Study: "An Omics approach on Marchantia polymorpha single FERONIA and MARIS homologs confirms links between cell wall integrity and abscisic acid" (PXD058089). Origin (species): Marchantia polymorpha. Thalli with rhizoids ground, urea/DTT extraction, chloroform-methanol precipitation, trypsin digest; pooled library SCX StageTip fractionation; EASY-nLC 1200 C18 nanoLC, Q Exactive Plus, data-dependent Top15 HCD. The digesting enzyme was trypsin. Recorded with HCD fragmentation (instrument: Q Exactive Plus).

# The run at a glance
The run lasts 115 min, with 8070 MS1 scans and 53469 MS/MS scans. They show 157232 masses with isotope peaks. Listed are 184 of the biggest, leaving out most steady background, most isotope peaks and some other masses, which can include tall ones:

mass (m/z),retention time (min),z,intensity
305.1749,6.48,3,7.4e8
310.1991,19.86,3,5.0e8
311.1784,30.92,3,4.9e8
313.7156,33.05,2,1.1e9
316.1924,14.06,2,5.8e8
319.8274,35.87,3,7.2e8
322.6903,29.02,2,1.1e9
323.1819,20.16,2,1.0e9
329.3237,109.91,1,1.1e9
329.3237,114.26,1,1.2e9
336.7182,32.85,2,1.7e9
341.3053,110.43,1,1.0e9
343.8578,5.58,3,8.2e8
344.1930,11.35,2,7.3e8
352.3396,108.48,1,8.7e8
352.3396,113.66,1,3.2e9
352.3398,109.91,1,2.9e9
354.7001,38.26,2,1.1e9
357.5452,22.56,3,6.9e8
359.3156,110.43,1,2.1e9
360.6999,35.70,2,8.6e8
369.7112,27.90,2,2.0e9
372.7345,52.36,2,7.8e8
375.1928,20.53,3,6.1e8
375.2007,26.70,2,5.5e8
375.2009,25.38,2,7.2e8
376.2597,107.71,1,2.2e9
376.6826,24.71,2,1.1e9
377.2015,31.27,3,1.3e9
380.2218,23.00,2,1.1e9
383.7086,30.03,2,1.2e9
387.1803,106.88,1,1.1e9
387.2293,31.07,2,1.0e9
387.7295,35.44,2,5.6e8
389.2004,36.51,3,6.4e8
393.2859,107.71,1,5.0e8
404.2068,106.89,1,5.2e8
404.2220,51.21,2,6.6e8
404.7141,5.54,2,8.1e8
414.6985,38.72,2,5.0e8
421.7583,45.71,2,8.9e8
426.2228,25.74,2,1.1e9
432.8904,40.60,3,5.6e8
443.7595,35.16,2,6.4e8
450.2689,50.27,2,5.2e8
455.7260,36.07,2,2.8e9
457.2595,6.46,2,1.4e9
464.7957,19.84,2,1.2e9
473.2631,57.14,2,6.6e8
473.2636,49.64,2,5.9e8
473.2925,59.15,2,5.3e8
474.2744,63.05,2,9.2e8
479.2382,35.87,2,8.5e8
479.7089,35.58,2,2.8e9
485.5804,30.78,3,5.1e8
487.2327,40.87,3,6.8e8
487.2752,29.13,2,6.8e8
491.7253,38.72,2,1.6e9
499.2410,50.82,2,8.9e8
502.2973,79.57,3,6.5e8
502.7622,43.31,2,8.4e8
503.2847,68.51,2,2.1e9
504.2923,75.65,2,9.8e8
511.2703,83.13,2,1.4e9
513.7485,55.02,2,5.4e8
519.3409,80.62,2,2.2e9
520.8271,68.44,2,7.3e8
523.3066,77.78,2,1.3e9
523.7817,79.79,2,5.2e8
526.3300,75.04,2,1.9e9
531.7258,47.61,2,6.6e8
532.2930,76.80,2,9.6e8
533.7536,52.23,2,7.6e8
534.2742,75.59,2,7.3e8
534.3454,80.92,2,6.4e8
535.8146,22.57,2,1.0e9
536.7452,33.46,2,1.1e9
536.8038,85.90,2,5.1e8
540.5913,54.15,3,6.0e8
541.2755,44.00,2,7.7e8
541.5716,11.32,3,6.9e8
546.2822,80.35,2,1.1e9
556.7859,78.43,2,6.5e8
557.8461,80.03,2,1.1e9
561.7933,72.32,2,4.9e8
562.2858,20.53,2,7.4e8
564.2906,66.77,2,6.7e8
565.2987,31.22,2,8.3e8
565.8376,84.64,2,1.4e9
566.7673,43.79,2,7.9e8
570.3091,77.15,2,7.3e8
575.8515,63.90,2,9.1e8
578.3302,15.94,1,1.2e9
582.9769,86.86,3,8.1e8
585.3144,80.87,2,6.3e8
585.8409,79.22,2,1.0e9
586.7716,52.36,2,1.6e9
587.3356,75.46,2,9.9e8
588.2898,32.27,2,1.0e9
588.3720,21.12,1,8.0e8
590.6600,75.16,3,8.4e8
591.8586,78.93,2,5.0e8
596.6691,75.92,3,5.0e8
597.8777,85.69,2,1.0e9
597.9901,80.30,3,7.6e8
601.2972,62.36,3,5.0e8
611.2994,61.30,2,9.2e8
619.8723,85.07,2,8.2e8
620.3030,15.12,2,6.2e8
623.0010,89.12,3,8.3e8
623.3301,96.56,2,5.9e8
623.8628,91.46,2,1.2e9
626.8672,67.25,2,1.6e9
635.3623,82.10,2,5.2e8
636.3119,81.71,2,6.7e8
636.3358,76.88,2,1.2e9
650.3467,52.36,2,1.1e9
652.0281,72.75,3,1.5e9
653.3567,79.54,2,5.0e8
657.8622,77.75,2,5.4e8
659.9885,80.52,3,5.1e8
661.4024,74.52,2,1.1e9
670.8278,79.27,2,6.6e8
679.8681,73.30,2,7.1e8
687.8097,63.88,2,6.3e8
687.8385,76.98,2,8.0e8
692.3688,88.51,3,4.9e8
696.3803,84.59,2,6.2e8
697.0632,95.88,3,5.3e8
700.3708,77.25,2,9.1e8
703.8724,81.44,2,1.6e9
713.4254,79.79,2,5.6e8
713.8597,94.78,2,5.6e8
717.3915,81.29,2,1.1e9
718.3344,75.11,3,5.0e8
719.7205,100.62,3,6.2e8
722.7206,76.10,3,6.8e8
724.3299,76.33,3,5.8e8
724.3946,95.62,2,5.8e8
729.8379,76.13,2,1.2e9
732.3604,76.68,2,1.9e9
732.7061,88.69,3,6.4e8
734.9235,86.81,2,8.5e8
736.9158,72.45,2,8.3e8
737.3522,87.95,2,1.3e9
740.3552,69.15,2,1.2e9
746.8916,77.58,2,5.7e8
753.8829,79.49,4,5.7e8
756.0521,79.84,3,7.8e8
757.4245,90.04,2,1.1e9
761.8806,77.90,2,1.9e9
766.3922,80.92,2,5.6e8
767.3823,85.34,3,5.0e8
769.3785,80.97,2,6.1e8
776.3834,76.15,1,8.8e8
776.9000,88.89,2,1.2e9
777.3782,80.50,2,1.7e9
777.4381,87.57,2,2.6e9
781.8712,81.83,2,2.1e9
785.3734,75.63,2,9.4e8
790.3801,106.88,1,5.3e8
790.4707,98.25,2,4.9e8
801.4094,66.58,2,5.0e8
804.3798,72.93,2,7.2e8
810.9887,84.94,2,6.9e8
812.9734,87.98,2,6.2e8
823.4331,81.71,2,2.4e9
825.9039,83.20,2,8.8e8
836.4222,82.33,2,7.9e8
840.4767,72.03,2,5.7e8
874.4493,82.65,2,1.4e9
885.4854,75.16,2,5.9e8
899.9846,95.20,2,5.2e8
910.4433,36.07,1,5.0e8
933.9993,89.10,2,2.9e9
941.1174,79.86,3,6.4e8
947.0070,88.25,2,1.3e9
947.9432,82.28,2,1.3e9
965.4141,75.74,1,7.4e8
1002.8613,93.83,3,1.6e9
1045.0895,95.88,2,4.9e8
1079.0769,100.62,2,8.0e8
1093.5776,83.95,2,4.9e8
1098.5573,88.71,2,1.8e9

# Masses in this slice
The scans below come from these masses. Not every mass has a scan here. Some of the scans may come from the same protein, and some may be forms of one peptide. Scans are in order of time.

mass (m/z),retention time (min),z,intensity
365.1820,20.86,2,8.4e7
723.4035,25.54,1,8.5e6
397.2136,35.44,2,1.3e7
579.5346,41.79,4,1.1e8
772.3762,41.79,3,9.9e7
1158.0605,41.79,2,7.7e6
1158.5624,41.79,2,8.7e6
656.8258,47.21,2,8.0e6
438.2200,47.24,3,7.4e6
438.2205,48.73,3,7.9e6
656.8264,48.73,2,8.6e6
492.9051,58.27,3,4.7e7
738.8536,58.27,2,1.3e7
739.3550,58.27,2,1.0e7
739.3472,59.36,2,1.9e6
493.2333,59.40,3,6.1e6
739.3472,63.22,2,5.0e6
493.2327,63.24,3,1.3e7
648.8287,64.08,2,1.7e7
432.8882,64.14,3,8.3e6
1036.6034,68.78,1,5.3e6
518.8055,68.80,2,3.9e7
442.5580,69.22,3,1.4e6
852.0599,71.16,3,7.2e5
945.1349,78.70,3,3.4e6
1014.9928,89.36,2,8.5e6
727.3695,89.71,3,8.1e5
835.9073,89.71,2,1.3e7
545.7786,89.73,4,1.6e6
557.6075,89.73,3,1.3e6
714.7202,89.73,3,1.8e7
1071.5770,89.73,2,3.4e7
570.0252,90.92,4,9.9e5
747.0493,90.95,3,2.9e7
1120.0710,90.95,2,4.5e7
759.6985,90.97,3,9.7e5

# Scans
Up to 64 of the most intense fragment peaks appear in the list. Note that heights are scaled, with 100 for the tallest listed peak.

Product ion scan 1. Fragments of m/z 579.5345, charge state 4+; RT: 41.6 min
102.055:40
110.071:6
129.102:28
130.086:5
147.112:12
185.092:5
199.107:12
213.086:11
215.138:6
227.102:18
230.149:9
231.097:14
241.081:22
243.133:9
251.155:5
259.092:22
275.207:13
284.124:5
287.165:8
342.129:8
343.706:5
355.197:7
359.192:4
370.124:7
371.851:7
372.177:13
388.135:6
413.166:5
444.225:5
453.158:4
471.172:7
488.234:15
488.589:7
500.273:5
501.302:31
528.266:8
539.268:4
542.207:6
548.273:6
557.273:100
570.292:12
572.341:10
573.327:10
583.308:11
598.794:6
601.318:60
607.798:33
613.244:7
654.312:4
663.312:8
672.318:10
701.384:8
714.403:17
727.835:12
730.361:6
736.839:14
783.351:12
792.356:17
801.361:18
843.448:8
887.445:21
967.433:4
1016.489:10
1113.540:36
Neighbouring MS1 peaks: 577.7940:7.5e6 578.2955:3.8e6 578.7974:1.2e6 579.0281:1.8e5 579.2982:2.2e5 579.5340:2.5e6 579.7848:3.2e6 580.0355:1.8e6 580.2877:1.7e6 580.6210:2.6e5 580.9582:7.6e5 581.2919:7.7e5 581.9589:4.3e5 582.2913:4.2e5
Best candidate: TKEEIIEEETPEGEEAPEKK
Probability correct: 99%
Explained peaks:
imm. E 102.06
y1-H2O 129.10
y1-NH3 130.09
y1 147.11
internal TP 199.11
internal ET-H2O 213.09
internal EI-CO 215.14
internal PE 227.10
b2 230.15
internal ET 231.10
internal EE-H2O 241.08
internal EI 243.13
y4++ 251.16
internal EE 259.09
y2 275.21
internal PEG 284.12
internal PEK 355.20
b3 359.19
internal EEE-H2O 370.12
y10+++ 371.85
internal EEI 372.18
internal EEE 388.14
internal PEGE 413.17
y8++ 444.23
b4 488.23
internal KEEI 500.27
y4 501.30
internal PEGEE 542.21
y10-H2O++ 548.27
y10++ 557.27
y5 572.34
a5 573.33
b5-H2O 583.31
y11-H2O++ 598.79
b5 601.32
y11++ 607.80
internal PEGEEA 613.24
y12-H2O++ 663.31
y12++ 672.32
y6 701.38
b6 714.40
y13-H2O++ 727.84
y13++ 736.84
y14-H2O++ 792.36
y14++ 801.36
b7 843.45
y8 887.45
y9 1016.49
y10 1113.54

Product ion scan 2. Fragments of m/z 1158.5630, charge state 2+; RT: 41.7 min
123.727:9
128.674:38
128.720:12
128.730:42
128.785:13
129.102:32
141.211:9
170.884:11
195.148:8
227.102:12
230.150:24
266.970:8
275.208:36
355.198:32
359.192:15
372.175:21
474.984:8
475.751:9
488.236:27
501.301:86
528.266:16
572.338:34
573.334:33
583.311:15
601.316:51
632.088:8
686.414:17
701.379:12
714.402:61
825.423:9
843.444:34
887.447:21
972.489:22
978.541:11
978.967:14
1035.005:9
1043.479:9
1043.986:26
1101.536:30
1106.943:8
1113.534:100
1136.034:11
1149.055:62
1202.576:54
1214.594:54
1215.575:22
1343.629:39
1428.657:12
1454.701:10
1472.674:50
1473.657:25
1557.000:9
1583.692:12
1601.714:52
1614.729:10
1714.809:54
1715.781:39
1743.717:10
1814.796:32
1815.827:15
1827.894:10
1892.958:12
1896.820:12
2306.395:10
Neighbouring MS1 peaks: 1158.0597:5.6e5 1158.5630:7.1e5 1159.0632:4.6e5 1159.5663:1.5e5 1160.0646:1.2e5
Best candidate: TKEEIIEEETPEGEEAPEKK with an M+1 precursor
Probability correct: 99%
Explained peaks:
y1-H2O 129.10
internal PE 227.10
b2 230.15
y2 275.21
internal PEK 355.20
b3 359.19
internal EEI 372.18
b4 488.24
y4 501.30
y5 572.34
b5-H2O 583.31
b5 601.32
y6 701.38
b6 714.40
b7-H2O 825.42
b7 843.44
y8 887.45
b8 972.49
y17++ 978.97
y18++ 1043.48
y18++ iso1 1043.99
b9 1101.54
y10 1113.53
precursor-H2O++ 1149.06
b10 1202.58
y11 1214.59
y12 1343.63
b12 1428.66
y13 1472.67
y14-H2O 1583.69
y14 1601.71
b14 1614.73
y15 1714.81
b16 1814.80
y16 1827.89

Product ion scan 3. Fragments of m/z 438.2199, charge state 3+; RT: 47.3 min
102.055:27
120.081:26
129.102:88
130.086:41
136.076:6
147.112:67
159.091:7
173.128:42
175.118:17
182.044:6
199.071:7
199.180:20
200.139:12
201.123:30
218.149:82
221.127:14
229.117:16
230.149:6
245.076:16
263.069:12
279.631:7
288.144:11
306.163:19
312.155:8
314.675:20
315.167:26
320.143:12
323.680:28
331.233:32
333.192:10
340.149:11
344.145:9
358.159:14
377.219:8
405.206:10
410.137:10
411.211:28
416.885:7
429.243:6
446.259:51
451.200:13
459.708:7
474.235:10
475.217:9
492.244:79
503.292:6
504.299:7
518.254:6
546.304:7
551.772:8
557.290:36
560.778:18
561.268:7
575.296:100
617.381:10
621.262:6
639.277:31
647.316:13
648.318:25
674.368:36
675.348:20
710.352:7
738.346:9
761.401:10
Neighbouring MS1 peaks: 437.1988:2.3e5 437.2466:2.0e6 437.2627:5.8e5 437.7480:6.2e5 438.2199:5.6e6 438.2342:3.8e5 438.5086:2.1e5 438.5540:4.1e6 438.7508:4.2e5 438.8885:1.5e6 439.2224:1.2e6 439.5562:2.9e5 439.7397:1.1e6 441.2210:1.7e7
Best candidate: KTFDM(+15.99)VEDIAK
Probability correct: 99%
Explained peaks:
imm. E 102.06
imm. F 120.08
y1-H2O 129.10
y1-NH3 130.09
y1 147.11
y2-H2O 200.14
y2-NH3 201.12
y2 218.15
internal VE 229.12
b2 230.15
internal ED 245.08
internal DM(+15.99) 263.07
b5++ 320.14
y3 331.23
internal EDI-H2O 340.15
internal VED 344.15
internal EDI 358.16
b3 377.22
internal FDM(+15.99) 410.14
precursor-CH4SO+++ 416.89
y4 446.26
b4-H2O 474.24
b4-NH3 475.22
b4 492.24
y5-H2O 557.29
y5 575.30
b5-H2O 621.26
b5 639.28
y6 674.37
a6 710.35
b6 738.35

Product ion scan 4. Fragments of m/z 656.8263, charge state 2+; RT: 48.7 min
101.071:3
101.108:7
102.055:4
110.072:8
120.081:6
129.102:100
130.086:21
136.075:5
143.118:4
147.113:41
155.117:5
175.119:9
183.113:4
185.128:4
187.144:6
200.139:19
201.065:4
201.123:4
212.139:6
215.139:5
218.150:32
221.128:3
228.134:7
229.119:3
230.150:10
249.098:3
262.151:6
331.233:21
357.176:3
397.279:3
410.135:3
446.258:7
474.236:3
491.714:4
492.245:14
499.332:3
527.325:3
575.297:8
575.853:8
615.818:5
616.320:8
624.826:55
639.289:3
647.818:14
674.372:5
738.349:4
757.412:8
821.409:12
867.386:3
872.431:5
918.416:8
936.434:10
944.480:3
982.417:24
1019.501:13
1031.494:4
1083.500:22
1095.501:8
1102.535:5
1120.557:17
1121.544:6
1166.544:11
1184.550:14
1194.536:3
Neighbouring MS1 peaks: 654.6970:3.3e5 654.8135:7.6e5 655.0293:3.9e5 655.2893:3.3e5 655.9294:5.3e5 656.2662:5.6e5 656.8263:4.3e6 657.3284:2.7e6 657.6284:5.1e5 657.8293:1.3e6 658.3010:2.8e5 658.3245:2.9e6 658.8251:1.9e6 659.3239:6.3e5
The same neutral mass as scan 3, at another charge. The peaks in common include that scan's b2, b4, b6, y1, y2, y3, y4 and y6.
Best candidate: KTFDM(+15.99)VEDIAK
Probability correct: 99%
Explained peaks:
a1 101.11
imm. E 102.06
imm. F 120.08
y1-H2O 129.10
y1-NH3 130.09
y1 147.11
internal IA 185.13
y2-H2O 200.14
y2-NH3 201.12
b2-H2O 212.14
y2 218.15
internal VE 229.12
b2 230.15
y3 331.23
internal FDM(+15.99) 410.14
y4 446.26
b4-H2O 474.24
b8++ 491.71
b4 492.25
precursor-CH4SO++ 624.83
precursor-H2O++ 647.82
y6 674.37
b6 738.35
y7-CH4SO 757.41
y7 821.41
b7 867.39
y8-CH4SO 872.43
y8-H2O 918.42
y8 936.43
b8 982.42
y9-CH4SO 1019.50
y9 1083.50
b9 1095.50
b10-CH4SO 1102.54
y10-CH4SO 1120.56
b10 1166.54
y10 1184.55

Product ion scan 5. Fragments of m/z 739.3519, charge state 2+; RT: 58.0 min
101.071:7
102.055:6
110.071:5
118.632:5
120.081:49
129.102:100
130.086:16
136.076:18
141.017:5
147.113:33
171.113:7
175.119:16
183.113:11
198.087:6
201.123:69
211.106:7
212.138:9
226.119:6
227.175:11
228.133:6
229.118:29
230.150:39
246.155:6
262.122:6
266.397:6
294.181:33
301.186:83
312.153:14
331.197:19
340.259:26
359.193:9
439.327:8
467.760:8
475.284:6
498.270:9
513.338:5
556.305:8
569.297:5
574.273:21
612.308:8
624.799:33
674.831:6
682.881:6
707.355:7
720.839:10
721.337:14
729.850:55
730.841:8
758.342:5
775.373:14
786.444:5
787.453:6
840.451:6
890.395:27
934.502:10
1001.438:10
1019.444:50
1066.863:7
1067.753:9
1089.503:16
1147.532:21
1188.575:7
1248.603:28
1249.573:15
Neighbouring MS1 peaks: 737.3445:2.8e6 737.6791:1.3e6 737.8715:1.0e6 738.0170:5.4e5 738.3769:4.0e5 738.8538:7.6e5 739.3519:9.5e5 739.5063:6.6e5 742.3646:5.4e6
Best candidate: EVTKEDYNGFFK with an M+1 precursor
Probability correct: 90%
Explained peaks:
a1 102.06
imm. F 120.08
y1-H2O 129.10
y1-NH3 130.09
imm. Y 136.08
y1 147.11
a2 201.12
b2-H2O 211.11
internal TK-H2O 212.14
b2 229.12
internal TK 230.15
y2 294.18
b3-H2O 312.15
internal TKE 359.19
y4 498.27
b5-H2O 569.30
y9++ 574.27
y5 612.31
y10++ 624.80
precursor-H2O++ 729.85
y6-NH3 758.34
y6 775.37
y7 890.40
y8-H2O 1001.44
y8 1019.44
y9 1147.53
y10 1248.60

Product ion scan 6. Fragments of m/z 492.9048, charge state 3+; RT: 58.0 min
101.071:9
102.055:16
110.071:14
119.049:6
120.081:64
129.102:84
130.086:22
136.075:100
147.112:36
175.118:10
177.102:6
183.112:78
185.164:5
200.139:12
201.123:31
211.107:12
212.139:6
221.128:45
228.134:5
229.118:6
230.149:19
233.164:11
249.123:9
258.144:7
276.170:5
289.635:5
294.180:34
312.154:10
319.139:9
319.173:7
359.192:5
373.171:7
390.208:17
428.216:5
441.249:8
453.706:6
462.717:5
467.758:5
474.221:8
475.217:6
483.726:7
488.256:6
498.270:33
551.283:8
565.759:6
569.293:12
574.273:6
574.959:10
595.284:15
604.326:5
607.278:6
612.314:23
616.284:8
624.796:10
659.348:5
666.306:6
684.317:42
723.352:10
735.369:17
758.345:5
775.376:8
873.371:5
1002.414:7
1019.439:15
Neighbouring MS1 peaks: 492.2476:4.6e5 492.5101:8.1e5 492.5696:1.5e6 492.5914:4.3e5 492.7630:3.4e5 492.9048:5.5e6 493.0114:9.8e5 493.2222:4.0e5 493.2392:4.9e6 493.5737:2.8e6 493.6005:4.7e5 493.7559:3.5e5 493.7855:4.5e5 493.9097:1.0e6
Best candidate: EVTKEDYNGFFK
Probability correct: 99%
Explained peaks:
a1 102.06
imm. F 120.08
y1-H2O 129.10
y1-NH3 130.09
imm. Y 136.08
y1 147.11
a2 201.12
b2-H2O 211.11
internal TK-H2O 212.14
y3++ 221.13
b2 229.12
internal TK 230.15
internal KE 258.14
y2-H2O 276.17
y2 294.18
b3-H2O 312.15
internal NGF 319.14
internal TKE 359.19
internal KED 373.17
y3 441.25
internal TKED 474.22
y4 498.27
y9-NH3++ 565.76
b5-H2O 569.29
y9++ 574.27
y5-NH3 595.28
y5 612.31
y10-NH3++ 616.28
y10++ 624.80
b6-H2O 684.32
y6-NH3 758.35
y6 775.38
y7-NH3 873.37
y8-NH3 1002.41
y8 1019.44

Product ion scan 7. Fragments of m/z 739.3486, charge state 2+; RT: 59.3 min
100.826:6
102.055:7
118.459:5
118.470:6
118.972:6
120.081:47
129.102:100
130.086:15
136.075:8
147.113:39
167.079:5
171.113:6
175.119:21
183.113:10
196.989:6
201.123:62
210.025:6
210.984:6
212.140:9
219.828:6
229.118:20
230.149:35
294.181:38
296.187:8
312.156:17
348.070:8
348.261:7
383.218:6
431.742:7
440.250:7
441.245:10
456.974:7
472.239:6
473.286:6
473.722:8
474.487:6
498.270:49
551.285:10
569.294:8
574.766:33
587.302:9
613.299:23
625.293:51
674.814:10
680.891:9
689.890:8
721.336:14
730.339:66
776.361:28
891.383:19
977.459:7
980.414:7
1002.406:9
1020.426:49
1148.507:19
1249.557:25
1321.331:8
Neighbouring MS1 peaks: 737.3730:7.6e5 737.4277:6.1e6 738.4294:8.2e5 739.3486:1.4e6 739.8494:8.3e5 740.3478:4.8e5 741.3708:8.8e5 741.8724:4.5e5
Compared with scan 6, this peptide measures about 0.99 Da heavier. Recurring here: scan 6's b2, y1, y2, y3 and y4. Shifted by that mass, divided by the ion's charge: scan 6's y5 to 613.30, y6 to 776.36, y8 to 1020.43, y9++ to 574.77, y10++ to 625.29.
Best candidate: EVTKEDYN(+0.98)GFFK
Probability correct: 99%
Explained peaks:
a1 102.06
imm. F 120.08
y1-H2O 129.10
y1-NH3 130.09
imm. Y 136.08
y1 147.11
a2 201.12
internal TK-H2O 212.14
b2 229.12
internal TK 230.15
y2 294.18
b3-H2O 312.16
b4-H2O 440.25
y3 441.25
y4 498.27
b5-H2O 569.29
y9++ 574.77
b5 587.30
y5 613.30
y10++ 625.29
y11++ 674.81
precursor-H2O++ 730.34
y6 776.36
y7 891.38
b8 980.41
y8-H2O 1002.41
y8 1020.43
y9 1148.51
y10 1249.56

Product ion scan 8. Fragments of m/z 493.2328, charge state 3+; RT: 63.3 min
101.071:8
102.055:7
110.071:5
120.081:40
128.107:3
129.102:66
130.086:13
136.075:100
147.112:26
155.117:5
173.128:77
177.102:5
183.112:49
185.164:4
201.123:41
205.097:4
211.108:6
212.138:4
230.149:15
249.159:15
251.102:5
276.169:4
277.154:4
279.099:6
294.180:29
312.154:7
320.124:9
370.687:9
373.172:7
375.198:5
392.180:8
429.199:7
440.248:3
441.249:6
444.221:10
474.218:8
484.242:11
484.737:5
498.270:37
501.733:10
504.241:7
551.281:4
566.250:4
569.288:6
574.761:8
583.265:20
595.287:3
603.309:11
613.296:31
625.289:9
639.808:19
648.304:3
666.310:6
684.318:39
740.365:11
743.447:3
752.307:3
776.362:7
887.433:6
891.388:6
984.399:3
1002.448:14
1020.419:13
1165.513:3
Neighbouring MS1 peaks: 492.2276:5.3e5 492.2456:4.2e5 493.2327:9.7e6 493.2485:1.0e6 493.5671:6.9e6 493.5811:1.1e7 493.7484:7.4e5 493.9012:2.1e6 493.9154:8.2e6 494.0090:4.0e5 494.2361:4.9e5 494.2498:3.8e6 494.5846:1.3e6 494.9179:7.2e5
Same neutral mass as scan 7, at another charge, but 4 min later. Shared peaks include scan 7's y3, y4, y5, y6, y7, y8, y9++ and y10++.
Best candidate: EVTKEDYN(+0.98)GFFK
Probability correct: 99%
Explained peaks:
a1 102.06
imm. F 120.08
y1-H2O 129.10
y1-NH3 130.09
imm. Y 136.08
y1 147.11
internal GF-CO 177.10
a2 201.12
internal GF 205.10
b2-H2O 211.11
internal TK-H2O 212.14
internal TK 230.15
internal DY-CO 251.10
y2-H2O 276.17
y2-NH3 277.15
internal DY 279.10
y2 294.18
b3-H2O 312.15
internal N(+0.98)GF 320.12
internal KED 373.17
b4-H2O 440.25
y3 441.25
internal TKED 474.22
y4 498.27
y9-NH3++ 566.25
b5-H2O 569.29
y9++ 574.76
y5 613.30
y10++ 625.29
y11-NH3++ 666.31
b6-H2O 684.32
y6 776.36
y7 891.39
y8 1020.42

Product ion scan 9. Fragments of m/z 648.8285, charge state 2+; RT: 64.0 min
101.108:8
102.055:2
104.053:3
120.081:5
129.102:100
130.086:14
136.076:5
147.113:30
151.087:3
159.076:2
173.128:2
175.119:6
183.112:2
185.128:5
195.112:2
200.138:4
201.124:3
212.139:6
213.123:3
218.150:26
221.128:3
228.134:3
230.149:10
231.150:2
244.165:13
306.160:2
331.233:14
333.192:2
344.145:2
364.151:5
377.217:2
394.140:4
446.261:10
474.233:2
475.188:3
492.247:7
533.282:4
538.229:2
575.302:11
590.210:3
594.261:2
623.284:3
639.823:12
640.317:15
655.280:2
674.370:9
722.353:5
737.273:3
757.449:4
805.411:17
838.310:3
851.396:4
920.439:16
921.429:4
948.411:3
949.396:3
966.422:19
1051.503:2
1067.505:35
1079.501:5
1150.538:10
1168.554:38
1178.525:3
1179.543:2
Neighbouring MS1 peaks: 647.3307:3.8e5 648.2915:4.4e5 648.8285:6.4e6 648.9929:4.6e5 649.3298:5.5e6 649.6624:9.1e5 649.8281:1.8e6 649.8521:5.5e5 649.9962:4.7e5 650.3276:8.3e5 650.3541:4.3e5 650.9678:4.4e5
Against scan 3, this peptide measures about 16.00 Da lighter. The peaks in common include scan 3's b3, b4, y1, y2, y3, y4, y5 and y6. Shifted by that mass: that scan's b5 to 623.28, b6 to 722.35.
Best candidate: KTFDMVEDIAK
Probability correct: 99%
Explained peaks:
a1 101.11
imm. E 102.06
imm. M 104.05
imm. F 120.08
y1-H2O 129.10
y1-NH3 130.09
y1 147.11
internal IA 185.13
y2-H2O 200.14
y2-NH3 201.12
b2-H2O 212.14
b2-NH3 213.12
y2 218.15
b2 230.15
b2 iso1 231.15
y3 331.23
internal VED 344.15
internal TFD 364.15
b3 377.22
internal FDM 394.14
y4 446.26
b4-H2O 474.23
internal DMVE 475.19
b4 492.25
y5 575.30
b5 623.28
precursor-H2O++ 639.82
precursor-NH3++ 640.32
y6 674.37
b6 722.35
y7 805.41
b7 851.40
y8 920.44
b8-H2O 948.41
b8-NH3 949.40
b8 966.42
y9 1067.51
b9 1079.50
b10 1150.54
y10 1168.55

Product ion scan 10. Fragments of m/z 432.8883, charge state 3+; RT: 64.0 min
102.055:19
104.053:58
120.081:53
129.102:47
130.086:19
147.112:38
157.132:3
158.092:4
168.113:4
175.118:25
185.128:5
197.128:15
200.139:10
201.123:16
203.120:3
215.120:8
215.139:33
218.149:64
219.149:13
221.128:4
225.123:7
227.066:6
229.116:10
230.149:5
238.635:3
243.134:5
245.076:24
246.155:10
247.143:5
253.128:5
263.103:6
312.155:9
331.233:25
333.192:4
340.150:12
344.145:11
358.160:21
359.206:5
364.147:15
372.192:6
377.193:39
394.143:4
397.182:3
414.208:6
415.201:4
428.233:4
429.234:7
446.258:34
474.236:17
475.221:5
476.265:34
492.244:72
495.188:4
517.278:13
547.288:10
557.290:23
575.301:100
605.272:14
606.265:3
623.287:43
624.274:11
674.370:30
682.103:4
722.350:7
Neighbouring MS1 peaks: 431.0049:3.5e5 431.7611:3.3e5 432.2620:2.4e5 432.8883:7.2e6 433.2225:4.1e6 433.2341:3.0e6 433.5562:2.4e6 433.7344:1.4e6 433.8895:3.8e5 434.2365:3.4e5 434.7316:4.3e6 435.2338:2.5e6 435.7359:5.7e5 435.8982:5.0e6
Same neutral mass as scan 9, at another charge and at about the same time. Recurring here: that scan's b5, b6, y1, y2, y3, y4, y5 and y6.
Best candidate: KTFDMVEDIAK
Probability correct: 99%
Explained peaks:
imm. E 102.06
imm. M 104.05
imm. F 120.08
y1-H2O 129.10
y1-NH3 130.09
y1 147.11
internal IA-CO 157.13
internal IA 185.13
y2-H2O 200.14
y2-NH3 201.12
y4-NH3++ 215.12
y2 218.15
internal ED-H2O 227.07
internal VE 229.12
b2 230.15
internal ED 245.08
internal FD 263.10
y3 331.23
internal EDI-H2O 340.15
internal VED 344.15
internal EDI 358.16
b3-H2O 359.21
internal TFD 364.15
internal FDM 394.14
y4-NH3 429.23
y4 446.26
b4-H2O 474.24
b4-NH3 475.22
b4 492.24
internal TFDM 495.19
y5-H2O 557.29
y5 575.30
b5-H2O 605.27
b5 623.29
y6 674.37
b6 722.35

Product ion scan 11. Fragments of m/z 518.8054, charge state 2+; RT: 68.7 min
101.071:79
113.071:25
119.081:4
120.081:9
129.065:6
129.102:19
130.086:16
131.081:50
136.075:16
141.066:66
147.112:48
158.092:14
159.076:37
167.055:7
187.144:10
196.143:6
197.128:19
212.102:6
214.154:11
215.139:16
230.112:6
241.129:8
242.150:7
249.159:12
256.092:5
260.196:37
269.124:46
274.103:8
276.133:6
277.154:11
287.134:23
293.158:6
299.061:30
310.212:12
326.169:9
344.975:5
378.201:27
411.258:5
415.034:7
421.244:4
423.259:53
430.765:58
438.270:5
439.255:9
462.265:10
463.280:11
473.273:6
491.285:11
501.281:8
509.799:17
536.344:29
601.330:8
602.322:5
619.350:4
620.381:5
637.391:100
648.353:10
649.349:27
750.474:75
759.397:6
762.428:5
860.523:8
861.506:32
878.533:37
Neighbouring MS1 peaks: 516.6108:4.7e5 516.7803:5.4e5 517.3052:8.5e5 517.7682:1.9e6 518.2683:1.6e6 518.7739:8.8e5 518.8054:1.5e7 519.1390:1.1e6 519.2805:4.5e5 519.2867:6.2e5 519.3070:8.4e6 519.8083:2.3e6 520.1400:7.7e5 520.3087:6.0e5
Best candidate: GTQITLYLK
Probability correct: 99%
Explained peaks:
imm. Q 101.07
y1-H2O 129.10
y1-NH3 130.09
a2 131.08
imm. Y 136.08
b2-H2O 141.07
y1 147.11
b2 159.08
internal IT-CO 187.14
internal IT-H2O 197.13
internal TQ-H2O 212.10
internal QI-CO 214.15
internal IT 215.14
internal TQ 230.11
internal QI 242.15
internal LY-CO 249.16
y2 260.20
b3-H2O 269.12
internal LY 277.15
b3 287.13
internal TLY 378.20
y3 423.26
y7-H2O++ 430.77
internal ITLY 491.29
precursor-H2O++ 509.80
y4 536.34
y5 637.39
y6 750.47
b7-H2O 759.40
y7-H2O 860.52
y7-NH3 861.51
y7 878.53

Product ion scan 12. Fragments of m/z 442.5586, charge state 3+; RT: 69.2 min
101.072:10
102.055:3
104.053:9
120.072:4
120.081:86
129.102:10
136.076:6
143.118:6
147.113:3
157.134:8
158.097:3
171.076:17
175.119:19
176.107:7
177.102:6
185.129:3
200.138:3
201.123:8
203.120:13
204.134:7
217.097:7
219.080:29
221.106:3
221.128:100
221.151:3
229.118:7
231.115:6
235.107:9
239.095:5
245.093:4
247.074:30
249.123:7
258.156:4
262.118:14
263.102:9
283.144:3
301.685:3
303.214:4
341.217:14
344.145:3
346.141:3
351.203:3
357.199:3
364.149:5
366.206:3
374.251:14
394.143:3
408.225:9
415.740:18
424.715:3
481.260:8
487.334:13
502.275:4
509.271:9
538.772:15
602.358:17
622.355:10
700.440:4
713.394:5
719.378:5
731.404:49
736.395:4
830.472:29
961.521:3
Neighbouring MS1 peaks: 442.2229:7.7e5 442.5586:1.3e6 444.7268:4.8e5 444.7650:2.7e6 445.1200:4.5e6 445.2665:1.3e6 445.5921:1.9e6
Best candidate: TFDMVEDIAKR with an M+1 precursor
Probability correct: 99%
Explained peaks:
imm. E 102.06
imm. M 104.05
imm. F 120.08
internal IA-CO 157.13
y1 175.12
internal IA 185.13
internal AK 200.14
internal VE-CO 201.12
internal DM-CO 219.08
a2 221.13
internal VE 229.12
b2-H2O 231.12
internal FD-CO 235.11
internal DM 247.07
b2 249.12
internal FD 263.10
y5++ 301.69
y2 303.21
internal VED 344.15
b3-H2O 346.14
y6-H2O++ 357.20
b3 364.15
y6++ 366.21
y3 374.25
internal FDM 394.14
y7++ 415.74
y8++ 481.26
y4 487.33
y9++ 538.77
y5 602.36
y6-H2O 713.39
y6 731.40
y7 830.47
y8 961.52

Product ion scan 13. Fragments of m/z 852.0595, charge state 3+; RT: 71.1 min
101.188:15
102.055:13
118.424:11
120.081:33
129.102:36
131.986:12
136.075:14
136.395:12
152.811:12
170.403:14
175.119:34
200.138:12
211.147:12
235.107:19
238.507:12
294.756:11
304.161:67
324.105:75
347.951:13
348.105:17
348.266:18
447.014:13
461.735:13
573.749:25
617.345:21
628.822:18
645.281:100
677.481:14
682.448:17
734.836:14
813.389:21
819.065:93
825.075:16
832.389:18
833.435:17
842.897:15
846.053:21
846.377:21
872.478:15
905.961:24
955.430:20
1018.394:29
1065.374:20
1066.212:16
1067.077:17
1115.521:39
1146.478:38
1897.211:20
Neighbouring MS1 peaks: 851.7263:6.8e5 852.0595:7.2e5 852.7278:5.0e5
Best candidate: no confident match

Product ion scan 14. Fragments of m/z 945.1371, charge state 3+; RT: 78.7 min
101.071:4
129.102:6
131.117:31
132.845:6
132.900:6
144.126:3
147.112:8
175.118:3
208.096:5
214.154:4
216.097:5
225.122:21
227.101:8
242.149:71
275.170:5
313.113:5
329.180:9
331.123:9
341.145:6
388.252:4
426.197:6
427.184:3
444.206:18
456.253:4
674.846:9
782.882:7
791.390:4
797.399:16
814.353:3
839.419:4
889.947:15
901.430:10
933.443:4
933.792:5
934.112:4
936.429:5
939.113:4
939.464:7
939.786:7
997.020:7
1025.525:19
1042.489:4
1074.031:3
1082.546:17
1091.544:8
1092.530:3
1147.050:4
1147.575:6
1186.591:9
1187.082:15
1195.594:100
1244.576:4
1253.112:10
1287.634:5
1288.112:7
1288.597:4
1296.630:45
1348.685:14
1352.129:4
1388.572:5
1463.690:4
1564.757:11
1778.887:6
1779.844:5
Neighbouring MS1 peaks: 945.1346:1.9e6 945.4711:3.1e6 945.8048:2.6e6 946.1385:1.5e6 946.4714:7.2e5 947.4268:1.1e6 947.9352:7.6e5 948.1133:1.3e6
Best candidate: IQSDPENGTITITDSGIGMTREELQK
Probability correct: 99%
Explained peaks:
imm. Q 101.07
y1-H2O 129.10
y1 147.11
a2 214.15
internal QS 216.10
b2-NH3 225.12
internal PE 227.10
b2 242.15
y2 275.17
internal QSD-H2O 313.11
b3 329.18
internal QSD 331.12
internal PEN 341.15
y3 388.25
b4-H2O 426.20
b4-NH3 427.18
b4 444.21
y12++ 674.85
y14++ 782.88
y15++ 839.42
y16++ 889.95
precursor-NH3+++ 939.46
y18++ 997.02
y19++ 1025.53
y20-NH3++ 1074.03
y20++ 1082.55
y9 1091.54
y21++ 1147.05
y22-H2O++ 1186.59
y22-NH3++ 1187.08
y22++ 1195.59
y23-NH3++ 1244.58
y23++ 1253.11
y24-NH3++ 1288.11
y24++ 1296.63
y12 1348.69
y25-NH3++ 1352.13
y14 1564.76
y16 1778.89

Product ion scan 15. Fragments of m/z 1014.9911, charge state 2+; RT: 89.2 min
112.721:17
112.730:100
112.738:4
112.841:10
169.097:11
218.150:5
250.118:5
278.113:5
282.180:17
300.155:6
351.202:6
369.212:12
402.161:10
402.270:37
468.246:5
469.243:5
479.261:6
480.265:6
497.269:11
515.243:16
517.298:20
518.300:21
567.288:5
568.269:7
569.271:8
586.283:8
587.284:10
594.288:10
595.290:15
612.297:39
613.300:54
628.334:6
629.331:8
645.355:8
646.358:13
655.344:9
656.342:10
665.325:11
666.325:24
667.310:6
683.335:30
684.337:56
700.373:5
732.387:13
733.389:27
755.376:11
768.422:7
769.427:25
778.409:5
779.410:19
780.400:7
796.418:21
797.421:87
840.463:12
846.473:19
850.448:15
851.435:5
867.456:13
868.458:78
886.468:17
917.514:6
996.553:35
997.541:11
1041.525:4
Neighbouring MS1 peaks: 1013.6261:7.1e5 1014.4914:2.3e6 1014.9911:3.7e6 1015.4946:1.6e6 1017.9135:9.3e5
Best candidate: NYSQFISFPIYTYQEK with an M+1 precursor
Probability correct: 25%
Other possibilities: VTAPEDSPNTDGISLADAQK [20%]
The evidence is split between these peptides.
Explained peaks (best match):
a2 250.12
b2 278.11
y4 567.29
y9-NH3++ 586.28
y8 1041.53

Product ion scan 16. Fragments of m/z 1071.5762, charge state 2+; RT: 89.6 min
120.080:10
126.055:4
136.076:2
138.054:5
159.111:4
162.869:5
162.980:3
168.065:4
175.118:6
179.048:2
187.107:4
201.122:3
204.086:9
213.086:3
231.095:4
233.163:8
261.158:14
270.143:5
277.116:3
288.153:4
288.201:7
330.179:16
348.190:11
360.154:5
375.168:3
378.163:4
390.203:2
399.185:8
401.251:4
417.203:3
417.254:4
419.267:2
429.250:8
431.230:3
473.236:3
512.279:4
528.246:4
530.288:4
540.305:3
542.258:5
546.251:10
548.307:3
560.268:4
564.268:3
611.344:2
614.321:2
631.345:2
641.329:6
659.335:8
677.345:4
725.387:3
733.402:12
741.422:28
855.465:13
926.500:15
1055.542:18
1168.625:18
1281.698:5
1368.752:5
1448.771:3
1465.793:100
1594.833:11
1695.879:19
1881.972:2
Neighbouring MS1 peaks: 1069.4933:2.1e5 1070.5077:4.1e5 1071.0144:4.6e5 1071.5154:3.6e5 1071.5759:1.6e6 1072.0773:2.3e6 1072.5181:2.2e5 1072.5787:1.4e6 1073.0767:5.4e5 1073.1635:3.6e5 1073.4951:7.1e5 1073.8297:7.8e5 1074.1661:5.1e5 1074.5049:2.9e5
Best candidate: FLSVTEPSLLEANPNLEIR
Probability correct: 99%
Explained peaks:
imm. F 120.08
internal SV-CO 159.11
y1 175.12
internal SV 187.11
internal LS 201.12
internal TE-H2O 213.09
internal TE 231.10
a2 233.16
b2 261.16
internal SVT-H2O 270.14
internal SVT 288.15
y2 288.20
b3-H2O 330.18
b3 348.19
b4-H2O 429.25
b5 548.31
b6-H2O 659.34
b6 677.35
y13++ 733.40
y6 741.42
y7 855.47
y8 926.50
y9 1055.54
y10 1168.63
y11 1281.70
y12 1368.75
y13-NH3 1448.77
y13 1465.79
y14 1594.83
y15 1695.88
y17 1881.97

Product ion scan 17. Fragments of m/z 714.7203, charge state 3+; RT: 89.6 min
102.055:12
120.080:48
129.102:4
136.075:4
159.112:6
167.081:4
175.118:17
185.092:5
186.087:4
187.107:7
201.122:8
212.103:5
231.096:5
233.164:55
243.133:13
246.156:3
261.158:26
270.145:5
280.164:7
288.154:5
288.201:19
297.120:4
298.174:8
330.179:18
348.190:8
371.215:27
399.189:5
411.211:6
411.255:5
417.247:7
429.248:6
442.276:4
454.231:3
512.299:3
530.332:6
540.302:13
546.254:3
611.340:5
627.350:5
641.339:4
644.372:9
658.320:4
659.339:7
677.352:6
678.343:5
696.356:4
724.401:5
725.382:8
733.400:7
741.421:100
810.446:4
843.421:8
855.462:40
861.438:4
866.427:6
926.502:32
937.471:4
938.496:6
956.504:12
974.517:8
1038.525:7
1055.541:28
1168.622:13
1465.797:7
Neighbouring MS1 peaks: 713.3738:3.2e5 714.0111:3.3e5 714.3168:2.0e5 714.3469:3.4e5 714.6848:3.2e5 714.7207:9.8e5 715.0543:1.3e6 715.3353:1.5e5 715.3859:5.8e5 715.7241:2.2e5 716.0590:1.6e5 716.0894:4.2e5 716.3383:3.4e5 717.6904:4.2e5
Same neutral mass as scan 16, in a different charge state and at about the same time. Recurring here: that scan's y2, y6, y7, y8, y9, y10, y13 and y13++.
Best candidate: FLSVTEPSLLEANPNLEIR
Probability correct: 99%
Explained peaks:
imm. E 102.06
imm. F 120.08
internal SV-CO 159.11
internal PS-H2O 167.08
y1 175.12
internal PS 185.09
internal AN 186.09
internal SV 187.11
internal LS 201.12
internal NP 212.10
internal TE 231.10
a2 233.16
internal LE 243.13
b2 261.16
internal SVT-H2O 270.15
internal PSL-H2O 280.16
internal SVT 288.15
y2 288.20
internal PSL 298.17
b3-H2O 330.18
b3 348.19
y6++ 371.22
y3 417.25
b4-H2O 429.25
internal PNLE 454.23
y4 530.33
internal PSLLE 540.30
internal PSLLEA 611.34
y5-NH3 627.35
y5 644.37
b6-H2O 659.34
b6 677.35
y6-NH3 724.40
y13++ 733.40
y6 741.42
b8-H2O 843.42
y7 855.46
b8 861.44
y8 926.50
b9-H2O 956.50
b9 974.52
y9-NH3 1038.53
y9 1055.54
y10 1168.62
y13 1465.80

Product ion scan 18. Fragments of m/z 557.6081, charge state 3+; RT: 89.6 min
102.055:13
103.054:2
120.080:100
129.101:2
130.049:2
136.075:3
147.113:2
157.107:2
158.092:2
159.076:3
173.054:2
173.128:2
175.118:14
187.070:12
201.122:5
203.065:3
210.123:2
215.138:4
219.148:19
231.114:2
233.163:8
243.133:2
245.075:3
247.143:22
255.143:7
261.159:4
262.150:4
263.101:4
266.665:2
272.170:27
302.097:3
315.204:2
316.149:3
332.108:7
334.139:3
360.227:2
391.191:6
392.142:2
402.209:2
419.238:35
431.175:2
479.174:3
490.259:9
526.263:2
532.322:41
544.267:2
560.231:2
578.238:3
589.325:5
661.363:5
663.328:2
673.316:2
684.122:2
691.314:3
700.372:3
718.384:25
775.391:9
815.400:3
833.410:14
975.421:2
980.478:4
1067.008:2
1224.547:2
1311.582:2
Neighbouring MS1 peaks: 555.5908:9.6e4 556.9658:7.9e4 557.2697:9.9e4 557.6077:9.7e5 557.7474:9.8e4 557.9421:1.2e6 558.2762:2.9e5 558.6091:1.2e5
Best candidate: VFISDEFDGELFPR
Probability correct: 99%
Explained peaks:
imm. E 102.06
imm. F 120.08
y1-H2O 157.11
y1-NH3 158.09
internal GE-CO 159.08
internal DG 173.05
internal IS-CO 173.13
y1 175.12
internal GE 187.07
internal IS 201.12
internal SD 203.07
y3++ 210.12
internal EL-CO 215.14
a2 219.15
internal FI-CO 233.16
internal EL 243.13
internal DE 245.08
b2 247.14
y2-NH3 255.14
internal FI 261.16
internal FD 263.10
y4++ 266.67
y2 272.17
internal DGE 302.10
internal ISD 316.15
internal SDE 332.11
b3 360.23
internal DEF 392.14
y3-NH3 402.21
y3 419.24
internal SDEF 479.17
y4 532.32
y5 661.36
b6-H2O 673.32
y6-H2O 700.37
y6 718.38
y7-H2O 815.40
y7 833.41
y8 980.48
y10 1224.55
y11 1311.58

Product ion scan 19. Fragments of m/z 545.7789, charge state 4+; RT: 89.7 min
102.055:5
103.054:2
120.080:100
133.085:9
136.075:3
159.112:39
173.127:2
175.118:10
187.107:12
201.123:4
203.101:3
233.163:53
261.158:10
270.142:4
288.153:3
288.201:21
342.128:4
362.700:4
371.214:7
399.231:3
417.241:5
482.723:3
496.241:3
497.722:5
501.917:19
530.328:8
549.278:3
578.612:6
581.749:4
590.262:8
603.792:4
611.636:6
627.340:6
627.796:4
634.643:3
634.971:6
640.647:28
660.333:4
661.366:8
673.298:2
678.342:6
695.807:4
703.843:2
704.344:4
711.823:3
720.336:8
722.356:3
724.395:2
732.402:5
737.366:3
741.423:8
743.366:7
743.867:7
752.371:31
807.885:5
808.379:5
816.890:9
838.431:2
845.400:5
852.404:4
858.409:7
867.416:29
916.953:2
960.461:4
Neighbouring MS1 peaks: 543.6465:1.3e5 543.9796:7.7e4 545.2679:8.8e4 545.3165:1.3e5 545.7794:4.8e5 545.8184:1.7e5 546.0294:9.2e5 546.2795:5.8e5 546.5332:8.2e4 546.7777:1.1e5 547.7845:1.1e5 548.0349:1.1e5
Compared with scan 17, the neutral mass is about 37.95 Da heavier. Recurring here: that scan's b2, y1, y2, y3, y4, y6 and y6++. Moved by the same mass, divided by the ion's charge: that scan's y13++ to 752.37.
Best candidate: FLSVTEPSLLEANPNLEIR plus a calcium ion in place of two protons (+37.947 Da), site not determined
Probability correct: 90%
Explained peaks:
imm. E 102.06
imm. F 120.08
internal SV-CO 159.11
internal LS-CO 173.13
y1 175.12
internal SV 187.11
internal LS 201.12
a2 233.16
b2 261.16
internal SVT-H2O 270.14
internal SVT 288.15
y2 288.20
y6-NH3++ 362.70
y6++ 371.21
y3-H2O 399.23
y3 417.24
y4 530.33
y10++ 603.79
y5-NH3 627.34
y11++ 660.33
y12++ 703.84
y12++ iso1 704.34
y6-NH3 724.40
y6 741.42
y13-H2O++ 743.37
y13-NH3++ 743.87
y13++ 752.37
y14-H2O++ 807.89
y14-NH3++ 808.38
y14++ 816.89
y7-NH3 838.43
y15-H2O++ 858.41
y15++ 867.42
y16++ 916.95
y17++ 960.46

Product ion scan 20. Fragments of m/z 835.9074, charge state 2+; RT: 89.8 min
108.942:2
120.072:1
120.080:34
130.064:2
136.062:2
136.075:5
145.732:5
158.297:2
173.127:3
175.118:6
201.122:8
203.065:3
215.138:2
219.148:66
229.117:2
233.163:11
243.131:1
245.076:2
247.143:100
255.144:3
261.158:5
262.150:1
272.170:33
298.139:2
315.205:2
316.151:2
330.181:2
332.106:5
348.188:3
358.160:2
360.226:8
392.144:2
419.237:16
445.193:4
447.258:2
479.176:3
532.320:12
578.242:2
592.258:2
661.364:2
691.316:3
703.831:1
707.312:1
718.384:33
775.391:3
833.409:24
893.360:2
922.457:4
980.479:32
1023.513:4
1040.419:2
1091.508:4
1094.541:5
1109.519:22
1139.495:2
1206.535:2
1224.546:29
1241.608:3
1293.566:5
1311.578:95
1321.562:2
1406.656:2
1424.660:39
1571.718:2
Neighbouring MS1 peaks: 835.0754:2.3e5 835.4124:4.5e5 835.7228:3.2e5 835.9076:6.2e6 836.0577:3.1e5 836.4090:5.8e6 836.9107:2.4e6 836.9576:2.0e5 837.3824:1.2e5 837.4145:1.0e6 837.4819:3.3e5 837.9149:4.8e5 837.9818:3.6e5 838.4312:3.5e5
Same neutral mass as scan 18, in a different charge state and at about the same time. Recurring here: scan 18's y3, y4, y5, y6, y7, y8, y10 and y11.
Best candidate: VFISDEFDGELFPR
Probability correct: 99%
Explained peaks:
imm. F 120.08
internal IS-CO 173.13
y1 175.12
internal IS 201.12
internal SD 203.07
internal EL-CO 215.14
a2 219.15
internal FI-CO 233.16
internal EL 243.13
internal DE 245.08
b2 247.14
y2-NH3 255.14
internal FI 261.16
y2 272.17
internal ISD-H2O 298.14
internal ISD 316.15
internal FIS-H2O 330.18
internal SDE 332.11
internal FIS 348.19
b3 360.23
internal DEF 392.14
y3 419.24
internal ISDE 445.19
b4 447.26
internal SDEF 479.18
y4 532.32
y5 661.36
y12-H2O++ 703.83
y6 718.38
y7 833.41
y8 980.48
y9-H2O 1091.51
y9 1109.52
y10-H2O 1206.54
y10 1224.55
y11-H2O 1293.57
y11 1311.58
y12-H2O 1406.66
y12 1424.66
y13 1571.72

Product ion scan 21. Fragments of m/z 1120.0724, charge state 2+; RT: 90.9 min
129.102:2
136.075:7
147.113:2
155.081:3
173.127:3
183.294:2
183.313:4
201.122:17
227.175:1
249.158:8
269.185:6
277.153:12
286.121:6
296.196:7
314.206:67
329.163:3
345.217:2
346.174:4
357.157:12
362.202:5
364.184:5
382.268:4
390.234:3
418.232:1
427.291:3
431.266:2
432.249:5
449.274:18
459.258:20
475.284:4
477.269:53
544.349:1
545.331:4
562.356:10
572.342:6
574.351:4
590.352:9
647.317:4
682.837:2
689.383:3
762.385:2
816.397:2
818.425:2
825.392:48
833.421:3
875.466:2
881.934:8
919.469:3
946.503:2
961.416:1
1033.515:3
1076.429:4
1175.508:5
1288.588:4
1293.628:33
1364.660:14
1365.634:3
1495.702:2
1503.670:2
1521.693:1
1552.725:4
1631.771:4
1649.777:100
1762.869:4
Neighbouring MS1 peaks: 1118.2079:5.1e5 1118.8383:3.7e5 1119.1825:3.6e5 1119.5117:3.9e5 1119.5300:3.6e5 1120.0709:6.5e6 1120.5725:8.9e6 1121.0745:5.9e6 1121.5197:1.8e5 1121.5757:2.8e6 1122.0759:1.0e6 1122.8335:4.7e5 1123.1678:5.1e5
Best candidate: SLLYIPGMAPYNTEDVLSQK
Probability correct: 99%
Explained peaks:
y1-H2O 129.10
imm. Y 136.08
y1 147.11
internal PG 155.08
a2 173.13
b2 201.12
internal LL 227.18
internal LY-CO 249.16
internal LY 277.15
internal PGM 286.12
b3-H2O 296.20
b3 314.21
internal PGMA 357.16
y3 362.20
internal LLY 390.23
a4 449.27
b4-H2O 459.26
y4 475.28
b4 477.27
a5 562.36
b5-H2O 572.34
y5 574.35
b5 590.35
y11++ 647.32
y12++ 682.84
y6 689.38
y7 818.43
y15++ 825.39
b8 875.47
y16++ 881.93
y8 919.47
b9 946.50
y9 1033.52
y11 1293.63
y12 1364.66
y13 1495.70
y14 1552.73
y15-H2O 1631.77
y15 1649.78
y16 1762.87

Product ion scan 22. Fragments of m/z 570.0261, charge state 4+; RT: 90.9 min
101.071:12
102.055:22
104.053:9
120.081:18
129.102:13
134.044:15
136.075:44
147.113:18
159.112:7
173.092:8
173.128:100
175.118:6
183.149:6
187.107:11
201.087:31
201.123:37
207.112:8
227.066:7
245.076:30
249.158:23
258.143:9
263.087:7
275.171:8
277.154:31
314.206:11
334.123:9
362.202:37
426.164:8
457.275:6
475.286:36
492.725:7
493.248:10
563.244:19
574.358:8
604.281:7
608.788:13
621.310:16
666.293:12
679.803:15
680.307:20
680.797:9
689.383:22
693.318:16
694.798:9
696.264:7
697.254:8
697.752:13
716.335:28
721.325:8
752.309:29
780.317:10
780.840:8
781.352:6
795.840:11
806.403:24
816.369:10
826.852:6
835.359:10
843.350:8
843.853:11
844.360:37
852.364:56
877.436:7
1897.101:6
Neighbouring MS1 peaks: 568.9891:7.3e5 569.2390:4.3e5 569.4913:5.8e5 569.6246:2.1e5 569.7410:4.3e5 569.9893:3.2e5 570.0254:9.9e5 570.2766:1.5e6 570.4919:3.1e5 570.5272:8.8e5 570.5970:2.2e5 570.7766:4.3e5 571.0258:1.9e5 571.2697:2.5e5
Against scan 21, the neutral mass is about 37.95 Da heavier. Recurring here: scan 21's b2, b3, y1, y3, y4, y5 and y6. Shifted by that mass, divided by the ion's charge: scan 21's y11++ to 666.29, y15++ to 844.36.
Best candidate: SLLYIPGMAPYNTEDVLSQK with a calcium ion in place of two protons (+37.947 Da) (unlocalised)
Probability correct: 90%
Explained peaks:
imm. Q 101.07
imm. M 104.05
y1-H2O 129.10
imm. Y 136.08
y1 147.11
y3-NH3++ 173.09
a2 173.13
b2 201.12
y2-NH3 258.14
y2 275.17
b3 314.21
y3 362.20
y4-H2O 457.28
y4 475.29
y5 574.36
y11++ 666.29
y6 689.38
y14++ 795.84
y15-H2O++ 835.36
y15++ 844.36

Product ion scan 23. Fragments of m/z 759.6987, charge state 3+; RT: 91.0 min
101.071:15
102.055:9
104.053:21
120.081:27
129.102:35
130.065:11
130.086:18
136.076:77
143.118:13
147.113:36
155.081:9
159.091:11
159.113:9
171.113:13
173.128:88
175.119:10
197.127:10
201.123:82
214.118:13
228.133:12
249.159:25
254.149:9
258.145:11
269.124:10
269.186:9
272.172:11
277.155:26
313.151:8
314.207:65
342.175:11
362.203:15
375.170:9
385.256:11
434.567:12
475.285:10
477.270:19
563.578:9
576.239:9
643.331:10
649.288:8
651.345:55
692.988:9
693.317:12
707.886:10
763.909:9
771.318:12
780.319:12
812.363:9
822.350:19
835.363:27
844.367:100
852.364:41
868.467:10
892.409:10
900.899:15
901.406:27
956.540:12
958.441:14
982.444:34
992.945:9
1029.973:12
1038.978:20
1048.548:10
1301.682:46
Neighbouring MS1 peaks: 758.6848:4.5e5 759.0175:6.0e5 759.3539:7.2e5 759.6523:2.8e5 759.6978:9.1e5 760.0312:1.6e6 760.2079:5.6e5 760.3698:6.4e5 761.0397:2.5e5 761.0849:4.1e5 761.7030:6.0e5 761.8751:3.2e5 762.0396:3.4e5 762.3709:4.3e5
Best candidate: SLLYIPGMAPYNTEDVLSQK + a calcium ion in place of two protons (+37.947 Da) (site open)
Probability correct: 40%
Explained peaks:
imm. Q 101.07
imm. M 104.05
y1-H2O 129.10
y1-NH3 130.09
imm. Y 136.08
y1 147.11
internal PG 155.08
a2 173.13
b2 201.12
internal LY-CO 249.16
y2-NH3 258.15
internal LY 277.16
b3 314.21
y3 362.20
y4 475.29
b4 477.27
y18+++ 692.99
y18+++ iso1 693.32
y15-H2O++ 835.36
y15++ 844.37
y17++ 982.44
y18-H2O++ 1029.97
y18++ 1038.98

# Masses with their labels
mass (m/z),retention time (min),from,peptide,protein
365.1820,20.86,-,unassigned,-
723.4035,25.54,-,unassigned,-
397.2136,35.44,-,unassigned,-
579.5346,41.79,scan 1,TKEEIIEEETPEGEEAPEKK,Histidine kinase/HSP90-like ATPase domain-containing protein (A0AAF6BIT8)
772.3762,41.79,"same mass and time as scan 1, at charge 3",TKEEIIEEETPEGEEAPEKK,Histidine kinase/HSP90-like ATPase domain-containing protein (A0AAF6BIT8)
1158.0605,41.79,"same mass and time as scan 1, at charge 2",TKEEIIEEETPEGEEAPEKK,Histidine kinase/HSP90-like ATPase domain-containing protein (A0AAF6BIT8)
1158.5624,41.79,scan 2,TKEEIIEEETPEGEEAPEKK with an M+1 precursor,Histidine kinase/HSP90-like ATPase domain-containing protein (A0AAF6BIT8)
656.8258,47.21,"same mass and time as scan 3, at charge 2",KTFDM(+15.99)VEDIAK,Histidine kinase/HSP90-like ATPase domain-containing protein (A0AAF6BIT8)
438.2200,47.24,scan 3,KTFDM(+15.99)VEDIAK,Histidine kinase/HSP90-like ATPase domain-containing protein (A0AAF6BIT8)
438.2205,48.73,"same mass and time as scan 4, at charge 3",KTFDM(+15.99)VEDIAK,Histidine kinase/HSP90-like ATPase domain-containing protein (A0AAF6BIT8)
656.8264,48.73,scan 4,KTFDM(+15.99)VEDIAK,Histidine kinase/HSP90-like ATPase domain-containing protein (A0AAF6BIT8)
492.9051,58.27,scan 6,EVTKEDYNGFFK,Histidine kinase/HSP90-like ATPase domain-containing protein (A0AAF6BIT8)
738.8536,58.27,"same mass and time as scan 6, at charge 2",EVTKEDYNGFFK,Histidine kinase/HSP90-like ATPase domain-containing protein (A0AAF6BIT8)
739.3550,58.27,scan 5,EVTKEDYNGFFK with an M+1 precursor,Histidine kinase/HSP90-like ATPase domain-containing protein (A0AAF6BIT8)
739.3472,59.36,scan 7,EVTKEDYN(+0.98)GFFK,Histidine kinase/HSP90-like ATPase domain-containing protein (A0AAF6BIT8)
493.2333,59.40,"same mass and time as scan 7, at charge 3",EVTKEDYN(+0.98)GFFK,Histidine kinase/HSP90-like ATPase domain-containing protein (A0AAF6BIT8)
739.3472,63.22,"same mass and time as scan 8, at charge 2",EVTKEDYN(+0.98)GFFK,Histidine kinase/HSP90-like ATPase domain-containing protein (A0AAF6BIT8)
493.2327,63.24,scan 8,EVTKEDYN(+0.98)GFFK,Histidine kinase/HSP90-like ATPase domain-containing protein (A0AAF6BIT8)
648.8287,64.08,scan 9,KTFDMVEDIAK,Histidine kinase/HSP90-like ATPase domain-containing protein (A0AAF6BIT8)
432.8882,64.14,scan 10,KTFDMVEDIAK,Histidine kinase/HSP90-like ATPase domain-containing protein (A0AAF6BIT8)
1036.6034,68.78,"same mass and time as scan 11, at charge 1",GTQITLYLK,Histidine kinase/HSP90-like ATPase domain-containing protein (A0AAF6BIT8)
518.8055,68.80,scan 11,GTQITLYLK,Histidine kinase/HSP90-like ATPase domain-containing protein (A0AAF6BIT8)
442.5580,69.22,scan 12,TFDMVEDIAKR with an M+1 precursor,Histidine kinase/HSP90-like ATPase domain-containing protein (A0AAF6BIT8)
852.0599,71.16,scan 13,unassigned,-
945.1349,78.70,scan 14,IQSDPENGTITITDSGIGMTREELQK,Histidine kinase/HSP90-like ATPase domain-containing protein (A0AAF6BIT8)
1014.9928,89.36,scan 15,NYSQFISFPIYTYQEK with an M+1 precursor (only a guess),"Histidine kinase/HSP90-like ATPase domain-containing protein (A0AAF6BIT8), if the peptide is right"
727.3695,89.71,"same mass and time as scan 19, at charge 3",FLSVTEPSLLEANPNLEIR with a calcium ion in place of two protons (+37.947 Da); the site is not settled,Histidine kinase/HSP90-like ATPase domain-containing protein (A0AAF6BIT8)
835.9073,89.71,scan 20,VFISDEFDGELFPR,Histidine kinase/HSP90-like ATPase domain-containing protein (A0AAF6BIT8)
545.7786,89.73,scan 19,"FLSVTEPSLLEANPNLEIR and a calcium ion in place of two protons (+37.947 Da), position not fixed by the fragments",Histidine kinase/HSP90-like ATPase domain-containing protein (A0AAF6BIT8)
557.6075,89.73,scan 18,VFISDEFDGELFPR,Histidine kinase/HSP90-like ATPase domain-containing protein (A0AAF6BIT8)
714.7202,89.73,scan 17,FLSVTEPSLLEANPNLEIR,Histidine kinase/HSP90-like ATPase domain-containing protein (A0AAF6BIT8)
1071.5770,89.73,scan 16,FLSVTEPSLLEANPNLEIR,Histidine kinase/HSP90-like ATPase domain-containing protein (A0AAF6BIT8)
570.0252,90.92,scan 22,SLLYIPGMAPYNTEDVLSQK with a calcium ion in place of two protons (+37.947 Da); the site is not settled,Histidine kinase/HSP90-like ATPase domain-containing protein (A0AAF6BIT8)
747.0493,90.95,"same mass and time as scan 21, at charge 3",SLLYIPGMAPYNTEDVLSQK,Histidine kinase/HSP90-like ATPase domain-containing protein (A0AAF6BIT8)
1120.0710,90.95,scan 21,SLLYIPGMAPYNTEDVLSQK,Histidine kinase/HSP90-like ATPase domain-containing protein (A0AAF6BIT8)
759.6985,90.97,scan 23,SLLYIPGMAPYNTEDVLSQK + a calcium ion in place of two protons (+37.947 Da) (site open) (only a guess),"Histidine kinase/HSP90-like ATPase domain-containing protein (A0AAF6BIT8), if the peptide is right"

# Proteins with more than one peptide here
- Scans 1, 2, 3, 4, 5, 6, 7, 8, 9, 10, 11, 12, 14, 16, 17, 18, 19, 20, 21 and 22: 9 peptides of Histidine kinase/HSP90-like ATPase domain-containing protein (Mp_5g15940, A0AAF6BIT8). These scans cover residues 174-218, 305-313, 350-369, 396-407, 432-451, 462-475 and 514-525 of its 836 residues. Scans 15 and 23 may belong here too.